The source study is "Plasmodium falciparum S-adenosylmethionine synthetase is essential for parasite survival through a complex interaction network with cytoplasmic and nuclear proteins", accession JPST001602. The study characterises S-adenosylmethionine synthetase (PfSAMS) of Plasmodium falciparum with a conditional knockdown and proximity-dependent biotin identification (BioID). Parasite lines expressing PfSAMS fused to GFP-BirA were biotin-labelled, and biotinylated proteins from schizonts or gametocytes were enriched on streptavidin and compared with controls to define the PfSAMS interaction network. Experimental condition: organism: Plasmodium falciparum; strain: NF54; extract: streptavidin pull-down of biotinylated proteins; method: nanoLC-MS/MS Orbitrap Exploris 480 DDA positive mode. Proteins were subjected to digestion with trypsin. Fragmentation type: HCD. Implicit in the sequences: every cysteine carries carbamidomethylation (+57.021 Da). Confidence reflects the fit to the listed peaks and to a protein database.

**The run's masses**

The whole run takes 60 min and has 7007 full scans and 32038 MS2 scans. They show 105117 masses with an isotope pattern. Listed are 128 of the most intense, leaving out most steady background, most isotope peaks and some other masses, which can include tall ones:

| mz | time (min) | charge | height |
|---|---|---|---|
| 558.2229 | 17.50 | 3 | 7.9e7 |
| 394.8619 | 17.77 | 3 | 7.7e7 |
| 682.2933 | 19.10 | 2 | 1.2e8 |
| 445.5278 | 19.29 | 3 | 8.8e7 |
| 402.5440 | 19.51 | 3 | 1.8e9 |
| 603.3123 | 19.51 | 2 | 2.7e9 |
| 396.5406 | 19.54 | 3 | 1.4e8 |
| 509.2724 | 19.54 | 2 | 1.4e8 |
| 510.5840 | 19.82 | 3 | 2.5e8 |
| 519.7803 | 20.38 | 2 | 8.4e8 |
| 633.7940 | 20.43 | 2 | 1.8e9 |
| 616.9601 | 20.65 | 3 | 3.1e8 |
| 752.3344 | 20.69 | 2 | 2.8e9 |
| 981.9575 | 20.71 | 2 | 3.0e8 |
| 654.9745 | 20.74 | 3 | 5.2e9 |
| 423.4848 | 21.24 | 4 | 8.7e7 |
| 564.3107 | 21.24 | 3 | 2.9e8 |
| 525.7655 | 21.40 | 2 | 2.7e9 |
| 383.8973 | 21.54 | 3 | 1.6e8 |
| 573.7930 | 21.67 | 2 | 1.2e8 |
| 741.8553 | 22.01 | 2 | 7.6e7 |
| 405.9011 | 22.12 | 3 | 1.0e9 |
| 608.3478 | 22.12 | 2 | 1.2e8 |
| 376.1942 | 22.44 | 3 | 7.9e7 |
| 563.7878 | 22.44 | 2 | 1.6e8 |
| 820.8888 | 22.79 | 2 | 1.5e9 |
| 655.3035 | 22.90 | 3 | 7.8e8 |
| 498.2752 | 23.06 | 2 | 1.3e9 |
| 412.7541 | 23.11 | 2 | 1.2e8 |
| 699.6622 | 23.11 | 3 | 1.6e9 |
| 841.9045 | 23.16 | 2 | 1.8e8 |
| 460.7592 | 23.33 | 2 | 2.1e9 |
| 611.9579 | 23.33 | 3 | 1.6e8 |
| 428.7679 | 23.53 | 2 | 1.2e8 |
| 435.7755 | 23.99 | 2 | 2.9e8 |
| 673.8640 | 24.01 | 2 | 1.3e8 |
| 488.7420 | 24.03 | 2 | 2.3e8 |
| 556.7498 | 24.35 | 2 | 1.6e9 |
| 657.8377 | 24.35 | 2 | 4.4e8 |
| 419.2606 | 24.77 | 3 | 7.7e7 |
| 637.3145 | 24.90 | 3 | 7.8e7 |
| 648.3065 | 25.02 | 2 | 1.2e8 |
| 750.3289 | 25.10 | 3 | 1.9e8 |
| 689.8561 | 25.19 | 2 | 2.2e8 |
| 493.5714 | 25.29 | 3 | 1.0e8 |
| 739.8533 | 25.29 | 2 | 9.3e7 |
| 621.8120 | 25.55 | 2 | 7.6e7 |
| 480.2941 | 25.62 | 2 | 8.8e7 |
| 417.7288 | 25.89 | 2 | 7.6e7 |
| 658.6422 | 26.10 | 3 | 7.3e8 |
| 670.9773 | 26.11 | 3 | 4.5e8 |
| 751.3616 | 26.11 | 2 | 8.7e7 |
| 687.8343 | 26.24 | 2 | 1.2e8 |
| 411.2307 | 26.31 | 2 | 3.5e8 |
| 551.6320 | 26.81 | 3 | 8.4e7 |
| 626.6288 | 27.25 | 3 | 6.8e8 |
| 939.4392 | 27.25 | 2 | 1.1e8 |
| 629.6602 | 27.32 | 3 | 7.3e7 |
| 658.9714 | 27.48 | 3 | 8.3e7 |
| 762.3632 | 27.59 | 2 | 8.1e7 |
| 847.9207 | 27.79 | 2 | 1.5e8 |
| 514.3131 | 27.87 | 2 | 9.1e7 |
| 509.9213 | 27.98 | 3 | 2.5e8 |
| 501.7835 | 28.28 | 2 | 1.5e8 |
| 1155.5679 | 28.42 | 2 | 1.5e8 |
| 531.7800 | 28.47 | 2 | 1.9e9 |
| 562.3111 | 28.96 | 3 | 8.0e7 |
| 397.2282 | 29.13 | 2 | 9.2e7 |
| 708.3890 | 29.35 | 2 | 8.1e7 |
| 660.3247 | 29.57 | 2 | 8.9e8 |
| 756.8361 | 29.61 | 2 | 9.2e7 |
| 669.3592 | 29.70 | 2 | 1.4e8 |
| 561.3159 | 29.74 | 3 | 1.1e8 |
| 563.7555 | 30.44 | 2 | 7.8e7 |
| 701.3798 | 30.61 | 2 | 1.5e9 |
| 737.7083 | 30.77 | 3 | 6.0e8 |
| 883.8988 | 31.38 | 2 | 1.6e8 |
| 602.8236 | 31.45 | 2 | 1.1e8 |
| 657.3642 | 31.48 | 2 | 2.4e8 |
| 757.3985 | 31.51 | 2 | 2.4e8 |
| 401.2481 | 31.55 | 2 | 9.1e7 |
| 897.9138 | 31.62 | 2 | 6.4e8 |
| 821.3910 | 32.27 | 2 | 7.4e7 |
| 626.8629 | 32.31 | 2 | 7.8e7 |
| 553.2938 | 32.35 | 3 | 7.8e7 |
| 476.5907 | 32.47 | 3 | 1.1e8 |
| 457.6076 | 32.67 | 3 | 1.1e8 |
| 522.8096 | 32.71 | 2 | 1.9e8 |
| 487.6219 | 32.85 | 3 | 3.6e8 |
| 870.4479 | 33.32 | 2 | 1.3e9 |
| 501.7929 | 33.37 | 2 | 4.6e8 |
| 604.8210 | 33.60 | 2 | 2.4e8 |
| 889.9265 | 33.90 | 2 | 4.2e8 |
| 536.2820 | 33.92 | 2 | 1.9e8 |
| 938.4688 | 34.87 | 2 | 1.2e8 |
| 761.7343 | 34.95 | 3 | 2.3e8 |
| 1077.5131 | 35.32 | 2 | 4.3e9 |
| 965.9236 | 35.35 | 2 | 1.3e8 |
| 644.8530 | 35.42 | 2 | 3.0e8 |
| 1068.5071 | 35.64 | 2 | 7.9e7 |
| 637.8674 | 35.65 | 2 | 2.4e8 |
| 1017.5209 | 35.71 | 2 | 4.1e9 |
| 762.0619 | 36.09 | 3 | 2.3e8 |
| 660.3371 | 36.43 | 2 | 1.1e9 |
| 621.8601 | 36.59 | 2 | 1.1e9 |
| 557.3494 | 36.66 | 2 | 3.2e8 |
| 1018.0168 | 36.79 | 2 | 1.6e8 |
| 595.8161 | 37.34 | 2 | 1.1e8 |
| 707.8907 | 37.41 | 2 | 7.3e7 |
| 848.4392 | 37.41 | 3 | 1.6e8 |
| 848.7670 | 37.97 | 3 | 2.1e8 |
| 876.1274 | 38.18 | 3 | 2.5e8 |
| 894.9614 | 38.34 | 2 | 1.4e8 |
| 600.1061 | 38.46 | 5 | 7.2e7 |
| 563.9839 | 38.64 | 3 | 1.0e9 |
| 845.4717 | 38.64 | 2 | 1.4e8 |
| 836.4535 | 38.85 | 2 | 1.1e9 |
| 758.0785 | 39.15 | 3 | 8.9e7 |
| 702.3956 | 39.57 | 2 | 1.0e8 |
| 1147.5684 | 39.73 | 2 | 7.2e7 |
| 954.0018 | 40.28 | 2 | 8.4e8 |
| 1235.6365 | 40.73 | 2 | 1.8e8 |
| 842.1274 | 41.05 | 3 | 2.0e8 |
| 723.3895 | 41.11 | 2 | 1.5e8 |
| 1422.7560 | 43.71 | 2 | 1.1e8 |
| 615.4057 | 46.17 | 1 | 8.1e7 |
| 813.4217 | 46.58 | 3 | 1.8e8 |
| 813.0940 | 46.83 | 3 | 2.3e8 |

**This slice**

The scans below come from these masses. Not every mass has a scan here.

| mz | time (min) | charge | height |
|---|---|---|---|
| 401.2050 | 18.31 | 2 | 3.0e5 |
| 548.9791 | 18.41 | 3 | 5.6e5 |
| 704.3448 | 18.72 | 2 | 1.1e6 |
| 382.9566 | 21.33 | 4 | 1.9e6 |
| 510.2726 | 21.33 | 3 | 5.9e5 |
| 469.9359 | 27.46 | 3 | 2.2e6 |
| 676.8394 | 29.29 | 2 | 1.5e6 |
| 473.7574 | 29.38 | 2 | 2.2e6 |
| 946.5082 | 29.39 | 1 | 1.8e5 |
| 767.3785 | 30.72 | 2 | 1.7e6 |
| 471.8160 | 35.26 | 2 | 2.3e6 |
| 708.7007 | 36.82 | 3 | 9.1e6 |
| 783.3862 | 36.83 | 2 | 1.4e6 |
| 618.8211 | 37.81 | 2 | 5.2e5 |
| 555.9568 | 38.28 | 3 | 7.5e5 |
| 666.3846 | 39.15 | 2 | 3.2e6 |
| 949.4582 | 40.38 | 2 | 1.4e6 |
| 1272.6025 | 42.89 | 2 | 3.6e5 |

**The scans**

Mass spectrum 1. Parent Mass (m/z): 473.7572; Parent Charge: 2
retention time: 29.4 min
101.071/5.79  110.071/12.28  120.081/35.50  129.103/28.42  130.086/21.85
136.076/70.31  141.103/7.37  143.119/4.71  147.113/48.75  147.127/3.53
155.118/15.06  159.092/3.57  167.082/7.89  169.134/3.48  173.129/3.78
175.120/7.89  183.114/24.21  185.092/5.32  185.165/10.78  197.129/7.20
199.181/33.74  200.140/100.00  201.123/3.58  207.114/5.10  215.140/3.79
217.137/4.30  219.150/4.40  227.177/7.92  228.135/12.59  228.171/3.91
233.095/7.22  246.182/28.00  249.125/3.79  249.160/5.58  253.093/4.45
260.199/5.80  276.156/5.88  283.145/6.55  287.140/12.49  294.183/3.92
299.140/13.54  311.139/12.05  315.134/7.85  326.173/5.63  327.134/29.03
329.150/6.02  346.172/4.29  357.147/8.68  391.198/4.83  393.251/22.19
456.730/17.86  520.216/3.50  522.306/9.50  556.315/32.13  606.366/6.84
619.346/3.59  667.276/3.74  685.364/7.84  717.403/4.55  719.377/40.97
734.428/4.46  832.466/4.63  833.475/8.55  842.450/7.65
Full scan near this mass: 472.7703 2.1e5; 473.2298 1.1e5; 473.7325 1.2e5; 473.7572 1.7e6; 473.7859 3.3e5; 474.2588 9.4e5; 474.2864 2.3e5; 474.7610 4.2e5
Ions assigned: y(1) 147.113, y(2) 246.182, y(3) 393.251, y(4) 556.315, y(5) 719.377, y(6) 832.466, b(2) 228.135, b(3) 391.198, y(1)-H2O 129.103, y(1)-NH3 130.086, y(2)-H2O 228.171, a(2) 200.140, int. YF-CO 283.145, int. YY-CO 299.140, int. YF 311.139, int. YY 327.134, imm F 120.081, imm Y 136.076
Call: NLYYFVK (prob. 99%)

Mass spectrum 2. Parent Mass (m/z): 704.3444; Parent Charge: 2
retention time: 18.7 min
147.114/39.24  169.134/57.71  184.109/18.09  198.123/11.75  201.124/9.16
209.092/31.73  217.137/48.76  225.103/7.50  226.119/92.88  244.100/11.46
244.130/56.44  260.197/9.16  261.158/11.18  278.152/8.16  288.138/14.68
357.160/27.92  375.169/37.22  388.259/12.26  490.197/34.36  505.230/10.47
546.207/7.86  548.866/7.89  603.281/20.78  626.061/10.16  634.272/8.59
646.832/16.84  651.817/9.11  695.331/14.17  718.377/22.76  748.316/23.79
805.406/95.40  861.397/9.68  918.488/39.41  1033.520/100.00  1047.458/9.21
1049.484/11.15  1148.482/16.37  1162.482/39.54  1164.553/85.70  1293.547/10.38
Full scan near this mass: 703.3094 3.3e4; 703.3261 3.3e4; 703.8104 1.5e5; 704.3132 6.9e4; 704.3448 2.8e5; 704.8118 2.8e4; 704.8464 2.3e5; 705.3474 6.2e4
Ions assigned: y(1) 147.114, y(2) 260.197, y(3) 388.259, y(6) 718.377, y(7) 805.406, y(8) 918.488, y(9) 1033.520, y(10) 1164.553, y(11)(2+) 646.832, b(2) 244.130, b(3) 375.169, b(4) 490.197, b(5) 603.281, b(10) 1148.482, b(2)-H2O 226.119, b(3)-H2O 357.160, precursor-H2O(2+) 695.331, int. IS 201.124
Call: DKMDISSNEQIK (prob. 99%)
Probable co-eluting peptide: LMNGEINEDENK, charge 2, m/z 703.32; its peaks: y(2) 261.158, y(4) 505.230, y(5) 634.272, y(6) 748.316, y(7) 861.397, y(9) 1047.458

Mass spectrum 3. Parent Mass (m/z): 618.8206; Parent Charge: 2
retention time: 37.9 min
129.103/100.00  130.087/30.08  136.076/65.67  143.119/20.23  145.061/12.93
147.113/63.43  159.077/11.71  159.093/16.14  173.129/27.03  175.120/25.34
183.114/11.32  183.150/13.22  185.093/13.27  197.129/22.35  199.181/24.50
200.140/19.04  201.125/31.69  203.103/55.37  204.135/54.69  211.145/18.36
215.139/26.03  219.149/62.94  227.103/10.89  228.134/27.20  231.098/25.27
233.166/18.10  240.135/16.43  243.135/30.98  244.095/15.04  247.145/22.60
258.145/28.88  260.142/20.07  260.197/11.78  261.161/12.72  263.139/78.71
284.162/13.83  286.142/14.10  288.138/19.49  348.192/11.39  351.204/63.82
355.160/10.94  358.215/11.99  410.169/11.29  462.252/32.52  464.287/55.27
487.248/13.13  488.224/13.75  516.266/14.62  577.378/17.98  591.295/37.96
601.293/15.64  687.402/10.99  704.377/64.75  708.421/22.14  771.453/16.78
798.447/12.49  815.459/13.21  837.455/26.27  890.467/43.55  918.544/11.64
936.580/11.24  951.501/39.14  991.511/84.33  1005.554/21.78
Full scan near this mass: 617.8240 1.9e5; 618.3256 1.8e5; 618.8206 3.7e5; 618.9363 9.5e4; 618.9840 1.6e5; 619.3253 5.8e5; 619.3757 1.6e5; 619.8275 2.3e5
Ions assigned: -
Call: not identified

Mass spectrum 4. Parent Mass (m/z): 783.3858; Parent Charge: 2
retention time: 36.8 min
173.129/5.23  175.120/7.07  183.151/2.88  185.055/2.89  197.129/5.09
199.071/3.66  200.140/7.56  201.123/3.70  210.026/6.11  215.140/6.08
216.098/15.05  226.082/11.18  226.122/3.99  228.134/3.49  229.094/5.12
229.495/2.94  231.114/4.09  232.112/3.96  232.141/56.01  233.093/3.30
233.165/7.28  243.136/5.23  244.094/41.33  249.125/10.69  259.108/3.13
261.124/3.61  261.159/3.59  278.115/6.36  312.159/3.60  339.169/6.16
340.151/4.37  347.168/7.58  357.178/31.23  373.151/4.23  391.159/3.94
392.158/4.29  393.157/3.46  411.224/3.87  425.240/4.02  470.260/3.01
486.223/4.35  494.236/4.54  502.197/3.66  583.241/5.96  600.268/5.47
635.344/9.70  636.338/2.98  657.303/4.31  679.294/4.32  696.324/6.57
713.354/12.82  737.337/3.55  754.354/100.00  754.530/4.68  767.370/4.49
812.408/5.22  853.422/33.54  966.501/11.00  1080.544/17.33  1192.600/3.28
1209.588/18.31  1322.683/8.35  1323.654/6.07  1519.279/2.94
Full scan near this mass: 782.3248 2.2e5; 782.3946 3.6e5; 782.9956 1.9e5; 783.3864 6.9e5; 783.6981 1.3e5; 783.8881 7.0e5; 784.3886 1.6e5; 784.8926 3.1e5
Ions assigned: y(1) 175.120, y(2) 232.141, y(3) 347.168, y(4) 494.236, y(5) 657.303, y(6) 754.354, y(7) 853.422, y(8) 966.501, y(9) 1080.544, y(10) 1209.588, y(11) 1322.683, b(2) 244.094, b(3) 357.178, b(4) 486.223, b(5) 600.268, b(6) 713.354, b(7) 812.408, y(6)-NH3 737.337, b(2)-H2O 226.082, b(3)-H2O 339.169, b(3)-NH3 340.151, b(5)-NH3 583.241, b(6)-NH3 696.324, a(2) 216.098, int. VP 197.129, int. NL-CO 200.140, int. EL-CO 215.140, int. NL 228.134, int. EL 243.136, int. PY 261.124, int. LENL 470.260
Call: NELENLVPYFN(deam)GR (prob. 99%)

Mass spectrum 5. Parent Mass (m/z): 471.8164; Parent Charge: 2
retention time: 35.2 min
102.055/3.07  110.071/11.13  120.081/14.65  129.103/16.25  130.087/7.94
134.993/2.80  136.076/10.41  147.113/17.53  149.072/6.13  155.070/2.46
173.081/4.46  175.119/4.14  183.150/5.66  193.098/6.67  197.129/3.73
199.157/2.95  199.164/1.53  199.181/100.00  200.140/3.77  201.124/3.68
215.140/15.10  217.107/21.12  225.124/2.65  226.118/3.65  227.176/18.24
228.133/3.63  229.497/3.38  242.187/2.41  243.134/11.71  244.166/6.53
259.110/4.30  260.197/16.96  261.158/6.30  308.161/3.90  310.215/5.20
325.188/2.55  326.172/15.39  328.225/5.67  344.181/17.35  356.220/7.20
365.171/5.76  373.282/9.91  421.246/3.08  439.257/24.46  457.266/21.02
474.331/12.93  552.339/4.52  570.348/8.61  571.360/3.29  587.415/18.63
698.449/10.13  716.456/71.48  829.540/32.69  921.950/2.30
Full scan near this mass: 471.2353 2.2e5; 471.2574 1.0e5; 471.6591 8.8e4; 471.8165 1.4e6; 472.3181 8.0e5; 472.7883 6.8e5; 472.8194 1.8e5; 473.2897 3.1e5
Ions assigned: y(1) 147.113, y(2) 260.197, y(3) 373.282, y(4) 474.331, y(5) 587.415, y(6) 716.456, y(7) 829.540, b(2) 227.176, b(3) 356.220, b(5) 570.348, y(1)-H2O 129.103, y(1)-NH3 130.087, y(2)-H2O 242.187, y(6)-H2O 698.449, b(5)-H2O 552.339, a(2) 199.181, a(3) 328.225, int. LT-H2O 197.129, int. LT 215.140, int. IE-H2O 225.124, int. IE 243.134, int. ELT-H2O 326.172, int. ELT 344.181, int. IELT 457.266, imm E 102.055
Call: IIELTLIK (prob. 99%)

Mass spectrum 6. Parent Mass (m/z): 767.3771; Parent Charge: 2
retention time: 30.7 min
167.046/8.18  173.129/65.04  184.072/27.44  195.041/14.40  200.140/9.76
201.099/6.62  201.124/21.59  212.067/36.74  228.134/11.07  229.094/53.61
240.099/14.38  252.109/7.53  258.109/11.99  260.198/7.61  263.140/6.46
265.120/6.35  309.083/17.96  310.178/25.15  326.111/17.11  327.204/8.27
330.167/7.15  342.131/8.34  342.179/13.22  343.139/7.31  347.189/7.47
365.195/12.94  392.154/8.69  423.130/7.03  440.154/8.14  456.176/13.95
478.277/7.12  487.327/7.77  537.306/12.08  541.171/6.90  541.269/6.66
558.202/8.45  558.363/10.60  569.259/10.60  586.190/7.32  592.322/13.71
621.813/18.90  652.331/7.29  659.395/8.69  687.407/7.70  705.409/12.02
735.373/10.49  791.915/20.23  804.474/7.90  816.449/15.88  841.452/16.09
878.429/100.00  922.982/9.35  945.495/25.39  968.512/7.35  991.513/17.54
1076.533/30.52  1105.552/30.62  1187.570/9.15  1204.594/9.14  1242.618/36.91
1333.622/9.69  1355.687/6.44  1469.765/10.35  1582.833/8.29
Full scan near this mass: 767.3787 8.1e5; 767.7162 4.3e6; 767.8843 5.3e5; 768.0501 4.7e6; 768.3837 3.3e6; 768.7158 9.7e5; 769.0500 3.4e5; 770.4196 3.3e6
Ions assigned: y(2) 260.198, y(4) 487.327, y(5) 558.363, y(6) 687.407, y(7) 816.449, y(8) 945.495, y(9) 1076.533, y(10) 1204.594, b(2) 201.124, b(3) 330.167, y(10)-NH3 1187.570, a(2) 173.129
Call: SIEQMEEEANLIK (prob. 99%)
Probable co-eluting peptide: NNNNYVLNIHNIPEDNLYK, charge 3, m/z 767.72; its peaks: b(2) 229.094, y(2) 310.178, b(3) 343.139, y(4) 537.306, y(5) 652.331, y(7) 878.429, y(8) 991.513, y(9) 1105.552, y(10) 1242.618, y(13) 1582.833

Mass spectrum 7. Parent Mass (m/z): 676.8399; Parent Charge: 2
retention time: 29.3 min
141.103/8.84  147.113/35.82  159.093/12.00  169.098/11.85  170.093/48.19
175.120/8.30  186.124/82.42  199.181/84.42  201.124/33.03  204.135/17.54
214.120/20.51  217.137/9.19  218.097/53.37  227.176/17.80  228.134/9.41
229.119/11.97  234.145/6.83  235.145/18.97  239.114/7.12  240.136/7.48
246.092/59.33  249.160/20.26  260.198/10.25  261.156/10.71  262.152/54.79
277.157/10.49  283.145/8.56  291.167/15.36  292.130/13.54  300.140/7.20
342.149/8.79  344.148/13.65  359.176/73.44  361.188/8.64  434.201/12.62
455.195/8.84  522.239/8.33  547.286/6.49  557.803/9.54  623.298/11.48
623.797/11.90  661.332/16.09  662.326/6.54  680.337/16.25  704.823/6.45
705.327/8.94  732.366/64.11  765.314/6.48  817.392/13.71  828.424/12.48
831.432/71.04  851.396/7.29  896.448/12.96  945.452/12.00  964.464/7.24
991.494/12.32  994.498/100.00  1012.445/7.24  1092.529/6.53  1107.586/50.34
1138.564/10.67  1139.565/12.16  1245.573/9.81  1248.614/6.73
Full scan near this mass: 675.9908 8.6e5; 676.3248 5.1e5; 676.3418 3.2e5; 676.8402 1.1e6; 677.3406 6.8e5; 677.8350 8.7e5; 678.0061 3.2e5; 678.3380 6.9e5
Ions assigned: y(1) 175.120, y(2) 262.152, y(4) 434.201, y(5) 547.286, y(6) 661.332, y(7) 732.366, y(8) 831.432, y(9) 994.498, y(10) 1107.586, b(2) 246.092, b(3) 359.176, b(4) 522.239, b(3)-NH3 342.149, a(2) 218.097, int. NI 228.134, int. LY-CO 249.160, int. LY 277.157
Call: NMLYVANIGDSR (prob. 99%)

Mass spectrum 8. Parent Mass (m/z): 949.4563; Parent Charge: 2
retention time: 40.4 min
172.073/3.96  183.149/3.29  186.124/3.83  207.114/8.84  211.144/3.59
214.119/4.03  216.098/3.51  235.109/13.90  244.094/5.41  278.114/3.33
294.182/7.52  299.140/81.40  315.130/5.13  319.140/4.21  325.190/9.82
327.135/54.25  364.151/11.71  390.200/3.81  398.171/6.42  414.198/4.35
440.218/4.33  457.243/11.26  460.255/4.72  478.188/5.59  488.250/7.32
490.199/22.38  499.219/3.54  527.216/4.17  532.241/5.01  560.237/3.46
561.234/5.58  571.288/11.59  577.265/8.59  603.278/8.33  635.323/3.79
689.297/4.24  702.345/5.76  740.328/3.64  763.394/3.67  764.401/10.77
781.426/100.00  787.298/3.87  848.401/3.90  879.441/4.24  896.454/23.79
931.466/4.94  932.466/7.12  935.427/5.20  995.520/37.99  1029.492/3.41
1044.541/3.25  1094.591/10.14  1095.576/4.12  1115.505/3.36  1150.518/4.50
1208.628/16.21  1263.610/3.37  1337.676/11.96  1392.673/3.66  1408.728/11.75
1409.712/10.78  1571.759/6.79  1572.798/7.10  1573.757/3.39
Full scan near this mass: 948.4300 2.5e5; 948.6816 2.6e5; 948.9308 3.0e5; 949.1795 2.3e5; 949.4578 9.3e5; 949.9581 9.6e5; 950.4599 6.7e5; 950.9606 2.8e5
Ions assigned: y(2) 294.182, y(3) 457.243, y(4) 571.288, y(6) 781.426, y(7) 896.454, y(8) 995.520, y(9) 1094.591, y(10) 1208.628, y(11) 1337.676, b(2) 327.135, b(3) 490.199, b(4) 561.234, y(3)-NH3 440.218, y(6)-NH3 764.401, b(6)-NH3 787.298, a(2) 299.140, int. PL-CO 183.149, int. NV-CO 186.124, int. YA-CO 207.114, int. PL 211.144, int. NV 214.119, int. EN-CO 216.098, int. YA 235.109, int. EN 244.094, int. NY 278.114, int. AEN 315.130, int. PLN 325.190, int. YAE 364.151, int. YYA 398.171, int. AENV 414.198, int. PLNY 488.250, int. YYAE 527.216, int. PLNYF 635.323
Call: YYYAENVVDPLNYFK (prob. 99%)

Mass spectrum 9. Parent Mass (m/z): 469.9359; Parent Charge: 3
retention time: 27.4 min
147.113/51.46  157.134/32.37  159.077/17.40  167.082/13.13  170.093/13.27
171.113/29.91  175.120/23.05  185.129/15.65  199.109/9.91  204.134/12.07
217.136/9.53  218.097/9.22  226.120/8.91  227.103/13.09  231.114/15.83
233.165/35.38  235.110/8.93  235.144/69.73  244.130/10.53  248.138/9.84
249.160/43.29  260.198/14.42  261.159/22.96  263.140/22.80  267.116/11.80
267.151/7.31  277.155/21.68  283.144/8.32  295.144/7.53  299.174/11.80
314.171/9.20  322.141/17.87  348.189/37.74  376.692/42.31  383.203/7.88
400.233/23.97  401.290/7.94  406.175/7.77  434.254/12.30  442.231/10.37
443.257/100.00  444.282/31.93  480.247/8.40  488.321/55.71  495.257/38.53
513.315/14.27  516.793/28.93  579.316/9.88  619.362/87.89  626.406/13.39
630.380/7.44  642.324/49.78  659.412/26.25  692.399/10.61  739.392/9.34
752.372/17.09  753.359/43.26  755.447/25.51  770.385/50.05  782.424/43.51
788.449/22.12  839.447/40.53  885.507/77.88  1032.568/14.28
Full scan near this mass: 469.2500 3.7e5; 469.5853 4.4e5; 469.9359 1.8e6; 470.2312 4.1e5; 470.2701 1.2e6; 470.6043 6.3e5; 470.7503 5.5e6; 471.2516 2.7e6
Ions assigned: y(1) 147.113, y(2) 260.198, y(4) 444.282, y(6) 659.412, y(7) 788.449, y(8) 885.507, y(8)(2+) 443.257, y(9) 1032.568, y(9)(2+) 516.793, b(2) 263.140, y(8)-H2O(2+) 434.254, a(2) 235.144, int. PESK 442.231
Call: VYIFPESKPSLK (prob. 99%)

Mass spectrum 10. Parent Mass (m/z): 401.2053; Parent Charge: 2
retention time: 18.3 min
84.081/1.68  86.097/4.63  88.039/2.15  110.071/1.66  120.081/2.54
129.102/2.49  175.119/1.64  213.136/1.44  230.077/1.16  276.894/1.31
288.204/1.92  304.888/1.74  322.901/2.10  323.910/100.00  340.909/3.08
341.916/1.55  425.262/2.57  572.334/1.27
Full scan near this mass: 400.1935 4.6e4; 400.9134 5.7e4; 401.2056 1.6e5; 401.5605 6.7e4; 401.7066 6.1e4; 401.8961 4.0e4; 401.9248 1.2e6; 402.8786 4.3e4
Ions assigned: -
Call: not identified

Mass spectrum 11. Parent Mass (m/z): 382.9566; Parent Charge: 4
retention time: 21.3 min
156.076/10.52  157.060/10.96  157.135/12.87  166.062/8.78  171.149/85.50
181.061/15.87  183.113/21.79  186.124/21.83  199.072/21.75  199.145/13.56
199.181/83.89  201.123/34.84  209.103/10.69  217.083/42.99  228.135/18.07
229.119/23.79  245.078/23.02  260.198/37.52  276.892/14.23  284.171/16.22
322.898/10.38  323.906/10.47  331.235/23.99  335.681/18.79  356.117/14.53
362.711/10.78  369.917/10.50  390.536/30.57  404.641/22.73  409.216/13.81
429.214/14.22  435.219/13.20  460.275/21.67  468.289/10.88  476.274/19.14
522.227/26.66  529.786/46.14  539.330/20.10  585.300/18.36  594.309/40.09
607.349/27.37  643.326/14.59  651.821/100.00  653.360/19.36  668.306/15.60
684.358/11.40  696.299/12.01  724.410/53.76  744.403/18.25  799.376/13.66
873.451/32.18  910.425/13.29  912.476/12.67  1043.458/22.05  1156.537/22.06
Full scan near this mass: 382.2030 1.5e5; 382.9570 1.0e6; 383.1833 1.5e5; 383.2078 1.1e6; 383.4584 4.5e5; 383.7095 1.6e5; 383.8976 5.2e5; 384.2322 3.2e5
Ions assigned: y(2) 260.198, y(3) 331.235, y(4) 460.275, y(5) 607.349, y(6) 744.403, y(7) 873.451, y(9)(2+) 529.786, y(10)(2+) 594.309, y(11)(2+) 651.821, y(10)-H2O(2+) 585.300, a(2) 199.181
Call: LIDEGKEHFEAIK (prob. 99%)

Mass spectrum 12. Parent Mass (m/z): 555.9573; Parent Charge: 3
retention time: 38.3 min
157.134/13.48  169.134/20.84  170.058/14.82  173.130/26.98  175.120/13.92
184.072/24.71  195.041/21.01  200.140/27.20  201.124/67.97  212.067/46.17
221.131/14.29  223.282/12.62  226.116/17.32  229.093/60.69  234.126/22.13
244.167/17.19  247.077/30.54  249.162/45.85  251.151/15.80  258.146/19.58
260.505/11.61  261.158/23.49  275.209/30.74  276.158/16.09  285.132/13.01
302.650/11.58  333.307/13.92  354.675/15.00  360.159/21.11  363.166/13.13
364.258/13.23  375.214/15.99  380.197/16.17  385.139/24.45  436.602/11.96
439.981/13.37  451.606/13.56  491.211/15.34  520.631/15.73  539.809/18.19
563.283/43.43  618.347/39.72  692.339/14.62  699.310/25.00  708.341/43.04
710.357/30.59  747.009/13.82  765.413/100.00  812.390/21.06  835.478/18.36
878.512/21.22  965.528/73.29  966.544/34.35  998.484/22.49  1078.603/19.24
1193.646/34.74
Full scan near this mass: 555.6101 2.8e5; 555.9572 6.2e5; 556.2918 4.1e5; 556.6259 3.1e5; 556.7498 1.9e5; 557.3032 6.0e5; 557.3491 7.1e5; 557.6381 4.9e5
Ions assigned: y(2) 275.209, y(5) 618.347, y(6) 765.413, y(7) 878.512, y(8) 965.528, y(9) 1078.603, y(9)(2+) 539.809, y(10) 1193.646, b(2) 229.093, b(2)-NH3 212.067, int. LMD 360.159, int. FDLD 491.211
Call: NNLMDISIFDLDKK (prob. 99%)

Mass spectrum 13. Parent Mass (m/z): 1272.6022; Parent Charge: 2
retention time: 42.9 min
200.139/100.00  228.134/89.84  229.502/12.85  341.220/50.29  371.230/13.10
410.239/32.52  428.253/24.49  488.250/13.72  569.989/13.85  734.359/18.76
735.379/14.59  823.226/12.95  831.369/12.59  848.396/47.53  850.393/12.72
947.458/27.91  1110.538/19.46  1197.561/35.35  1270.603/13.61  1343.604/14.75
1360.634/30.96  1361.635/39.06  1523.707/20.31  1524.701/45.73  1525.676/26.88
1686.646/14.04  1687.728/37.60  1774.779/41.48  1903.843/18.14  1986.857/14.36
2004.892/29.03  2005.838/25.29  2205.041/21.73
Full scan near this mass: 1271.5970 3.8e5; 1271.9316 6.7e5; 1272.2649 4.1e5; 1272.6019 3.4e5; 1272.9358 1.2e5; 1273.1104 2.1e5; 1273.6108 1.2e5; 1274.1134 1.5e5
Ions assigned: y(6) 734.359, y(7) 848.396, y(8) 947.458, y(9) 1110.538, y(10) 1197.561, y(11) 1360.634, y(12) 1523.707, b(2) 228.134, b(3) 341.220, b(4) 428.253, y(4)-NH3 488.250, y(7)-NH3 831.369, y(11)-NH3 1343.604, y(16)-NH3 1986.857, b(4)-H2O 410.239, a(2) 200.139, y(11) M+1 1361.635
Call: NLISLTESYYYSYVNNDNMLK (prob. 99%)

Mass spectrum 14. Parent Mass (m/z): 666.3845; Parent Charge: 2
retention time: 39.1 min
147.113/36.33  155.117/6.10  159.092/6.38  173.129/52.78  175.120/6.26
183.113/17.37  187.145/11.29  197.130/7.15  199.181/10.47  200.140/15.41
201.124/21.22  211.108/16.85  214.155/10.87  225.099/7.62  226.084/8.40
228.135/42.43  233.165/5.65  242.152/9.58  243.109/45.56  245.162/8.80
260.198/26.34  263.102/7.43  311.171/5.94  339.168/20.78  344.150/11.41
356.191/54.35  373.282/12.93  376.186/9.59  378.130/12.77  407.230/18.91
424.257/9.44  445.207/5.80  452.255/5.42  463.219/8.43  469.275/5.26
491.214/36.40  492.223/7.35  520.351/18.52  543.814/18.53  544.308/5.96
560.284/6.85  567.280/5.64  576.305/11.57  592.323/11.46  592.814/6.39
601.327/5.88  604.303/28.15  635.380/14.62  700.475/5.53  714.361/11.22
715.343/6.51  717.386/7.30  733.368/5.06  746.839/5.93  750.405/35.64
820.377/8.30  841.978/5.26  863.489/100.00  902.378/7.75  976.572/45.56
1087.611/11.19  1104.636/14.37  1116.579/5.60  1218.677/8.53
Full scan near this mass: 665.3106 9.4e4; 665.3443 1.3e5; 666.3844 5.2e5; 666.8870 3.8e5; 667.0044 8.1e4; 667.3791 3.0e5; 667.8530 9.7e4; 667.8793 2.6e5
Ions assigned: y(1) 147.113, y(2) 260.198, y(3) 373.282, y(4) 520.351, y(5) 635.380, y(6) 750.405, y(7) 863.489, y(8) 976.572, y(9) 1104.636, y(10) 1218.677, b(2) 228.135, b(3) 356.191, b(4) 469.275, y(9)-NH3 1087.611, y(9)-H2O(2+) 543.814, y(9)-NH3(2+) 544.308, y(10)-NH3(2+) 601.327, b(2)-NH3 211.108, b(3)-NH3 339.168, b(4)-NH3 452.255, a(2) 200.140, int. QI-CO 214.155, int. QI 242.152, int. NQ 243.109, int. DF 263.102, int. DFI 376.186, int. DDF 378.130, int. IDDF 491.214
Call: INQIIDDFILK (prob. 99%)

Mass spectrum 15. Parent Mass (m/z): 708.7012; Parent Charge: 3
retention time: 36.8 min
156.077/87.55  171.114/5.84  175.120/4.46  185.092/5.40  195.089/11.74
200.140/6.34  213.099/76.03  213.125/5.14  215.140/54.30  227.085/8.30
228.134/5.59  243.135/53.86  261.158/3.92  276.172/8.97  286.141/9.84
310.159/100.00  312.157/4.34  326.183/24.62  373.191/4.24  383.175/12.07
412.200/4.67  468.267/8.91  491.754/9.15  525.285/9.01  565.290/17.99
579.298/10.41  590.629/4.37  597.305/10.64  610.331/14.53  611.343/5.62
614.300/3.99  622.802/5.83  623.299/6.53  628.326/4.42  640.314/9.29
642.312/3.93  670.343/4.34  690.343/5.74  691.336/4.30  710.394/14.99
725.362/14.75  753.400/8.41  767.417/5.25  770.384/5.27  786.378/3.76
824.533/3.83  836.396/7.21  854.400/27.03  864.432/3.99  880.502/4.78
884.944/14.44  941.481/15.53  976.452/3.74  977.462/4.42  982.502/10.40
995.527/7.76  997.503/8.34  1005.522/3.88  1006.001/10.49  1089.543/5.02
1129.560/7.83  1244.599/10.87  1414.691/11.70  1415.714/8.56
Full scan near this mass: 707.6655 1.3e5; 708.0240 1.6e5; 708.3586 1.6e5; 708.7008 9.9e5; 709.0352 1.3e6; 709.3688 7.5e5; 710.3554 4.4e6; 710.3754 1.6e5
Ions assigned: -
Call: unidentified

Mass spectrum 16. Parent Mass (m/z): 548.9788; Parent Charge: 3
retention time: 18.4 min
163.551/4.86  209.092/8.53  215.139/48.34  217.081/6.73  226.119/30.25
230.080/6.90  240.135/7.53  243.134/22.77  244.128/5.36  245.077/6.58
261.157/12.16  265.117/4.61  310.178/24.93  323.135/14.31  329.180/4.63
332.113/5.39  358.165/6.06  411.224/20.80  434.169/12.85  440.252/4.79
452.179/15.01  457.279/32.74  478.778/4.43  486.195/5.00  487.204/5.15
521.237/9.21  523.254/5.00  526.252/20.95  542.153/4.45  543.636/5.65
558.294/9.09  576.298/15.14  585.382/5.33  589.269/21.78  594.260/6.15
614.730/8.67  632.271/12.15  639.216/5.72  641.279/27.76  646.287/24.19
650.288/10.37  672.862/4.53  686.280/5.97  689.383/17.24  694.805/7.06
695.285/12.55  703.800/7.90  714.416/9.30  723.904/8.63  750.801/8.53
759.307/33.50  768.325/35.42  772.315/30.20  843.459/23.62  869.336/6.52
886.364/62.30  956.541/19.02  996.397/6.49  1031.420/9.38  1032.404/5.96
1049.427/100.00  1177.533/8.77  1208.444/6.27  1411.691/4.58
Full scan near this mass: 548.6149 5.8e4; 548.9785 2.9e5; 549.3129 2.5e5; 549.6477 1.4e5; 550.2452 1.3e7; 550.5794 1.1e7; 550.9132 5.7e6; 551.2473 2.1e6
Ions assigned: y(2) 261.157, y(4) 457.279, y(5) 585.382, y(6) 714.416, y(7) 843.459, y(8) 956.541, y(8)(2+) 478.778, y(12)(2+) 672.862, b(6) 576.298, b(7) 689.383, y(2)-NH3 244.128, y(4)-NH3 440.252, b(6)-H2O 558.294
Call: KATTSSILEEKPVNK (prob. 99%)

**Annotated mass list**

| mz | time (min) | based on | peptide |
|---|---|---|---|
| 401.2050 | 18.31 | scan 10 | unassigned |
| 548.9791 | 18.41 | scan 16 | KATTSSILEEKPVNK |
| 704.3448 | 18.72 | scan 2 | DKMDISSNEQIK |
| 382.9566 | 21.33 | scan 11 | LIDEGKEHFEAIK |
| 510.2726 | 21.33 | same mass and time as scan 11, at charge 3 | LIDEGKEHFEAIK |
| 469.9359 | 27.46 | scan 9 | VYIFPESKPSLK |
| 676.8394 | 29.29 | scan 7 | NMLYVANIGDSR |
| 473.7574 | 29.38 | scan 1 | NLYYFVK |
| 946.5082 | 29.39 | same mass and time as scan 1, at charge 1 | NLYYFVK |
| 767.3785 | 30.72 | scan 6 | SIEQMEEEANLIK |
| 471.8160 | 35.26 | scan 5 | IIELTLIK |
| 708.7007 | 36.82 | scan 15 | unassigned |
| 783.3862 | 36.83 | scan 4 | NELENLVPYFN(deam)GR |
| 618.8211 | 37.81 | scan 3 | unassigned |
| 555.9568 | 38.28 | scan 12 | NNLMDISIFDLDKK |
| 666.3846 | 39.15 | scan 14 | INQIIDDFILK |
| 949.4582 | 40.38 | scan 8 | YYYAENVVDPLNYFK |
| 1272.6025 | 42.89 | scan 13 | NLISLTESYYYSYVNNDNMLK |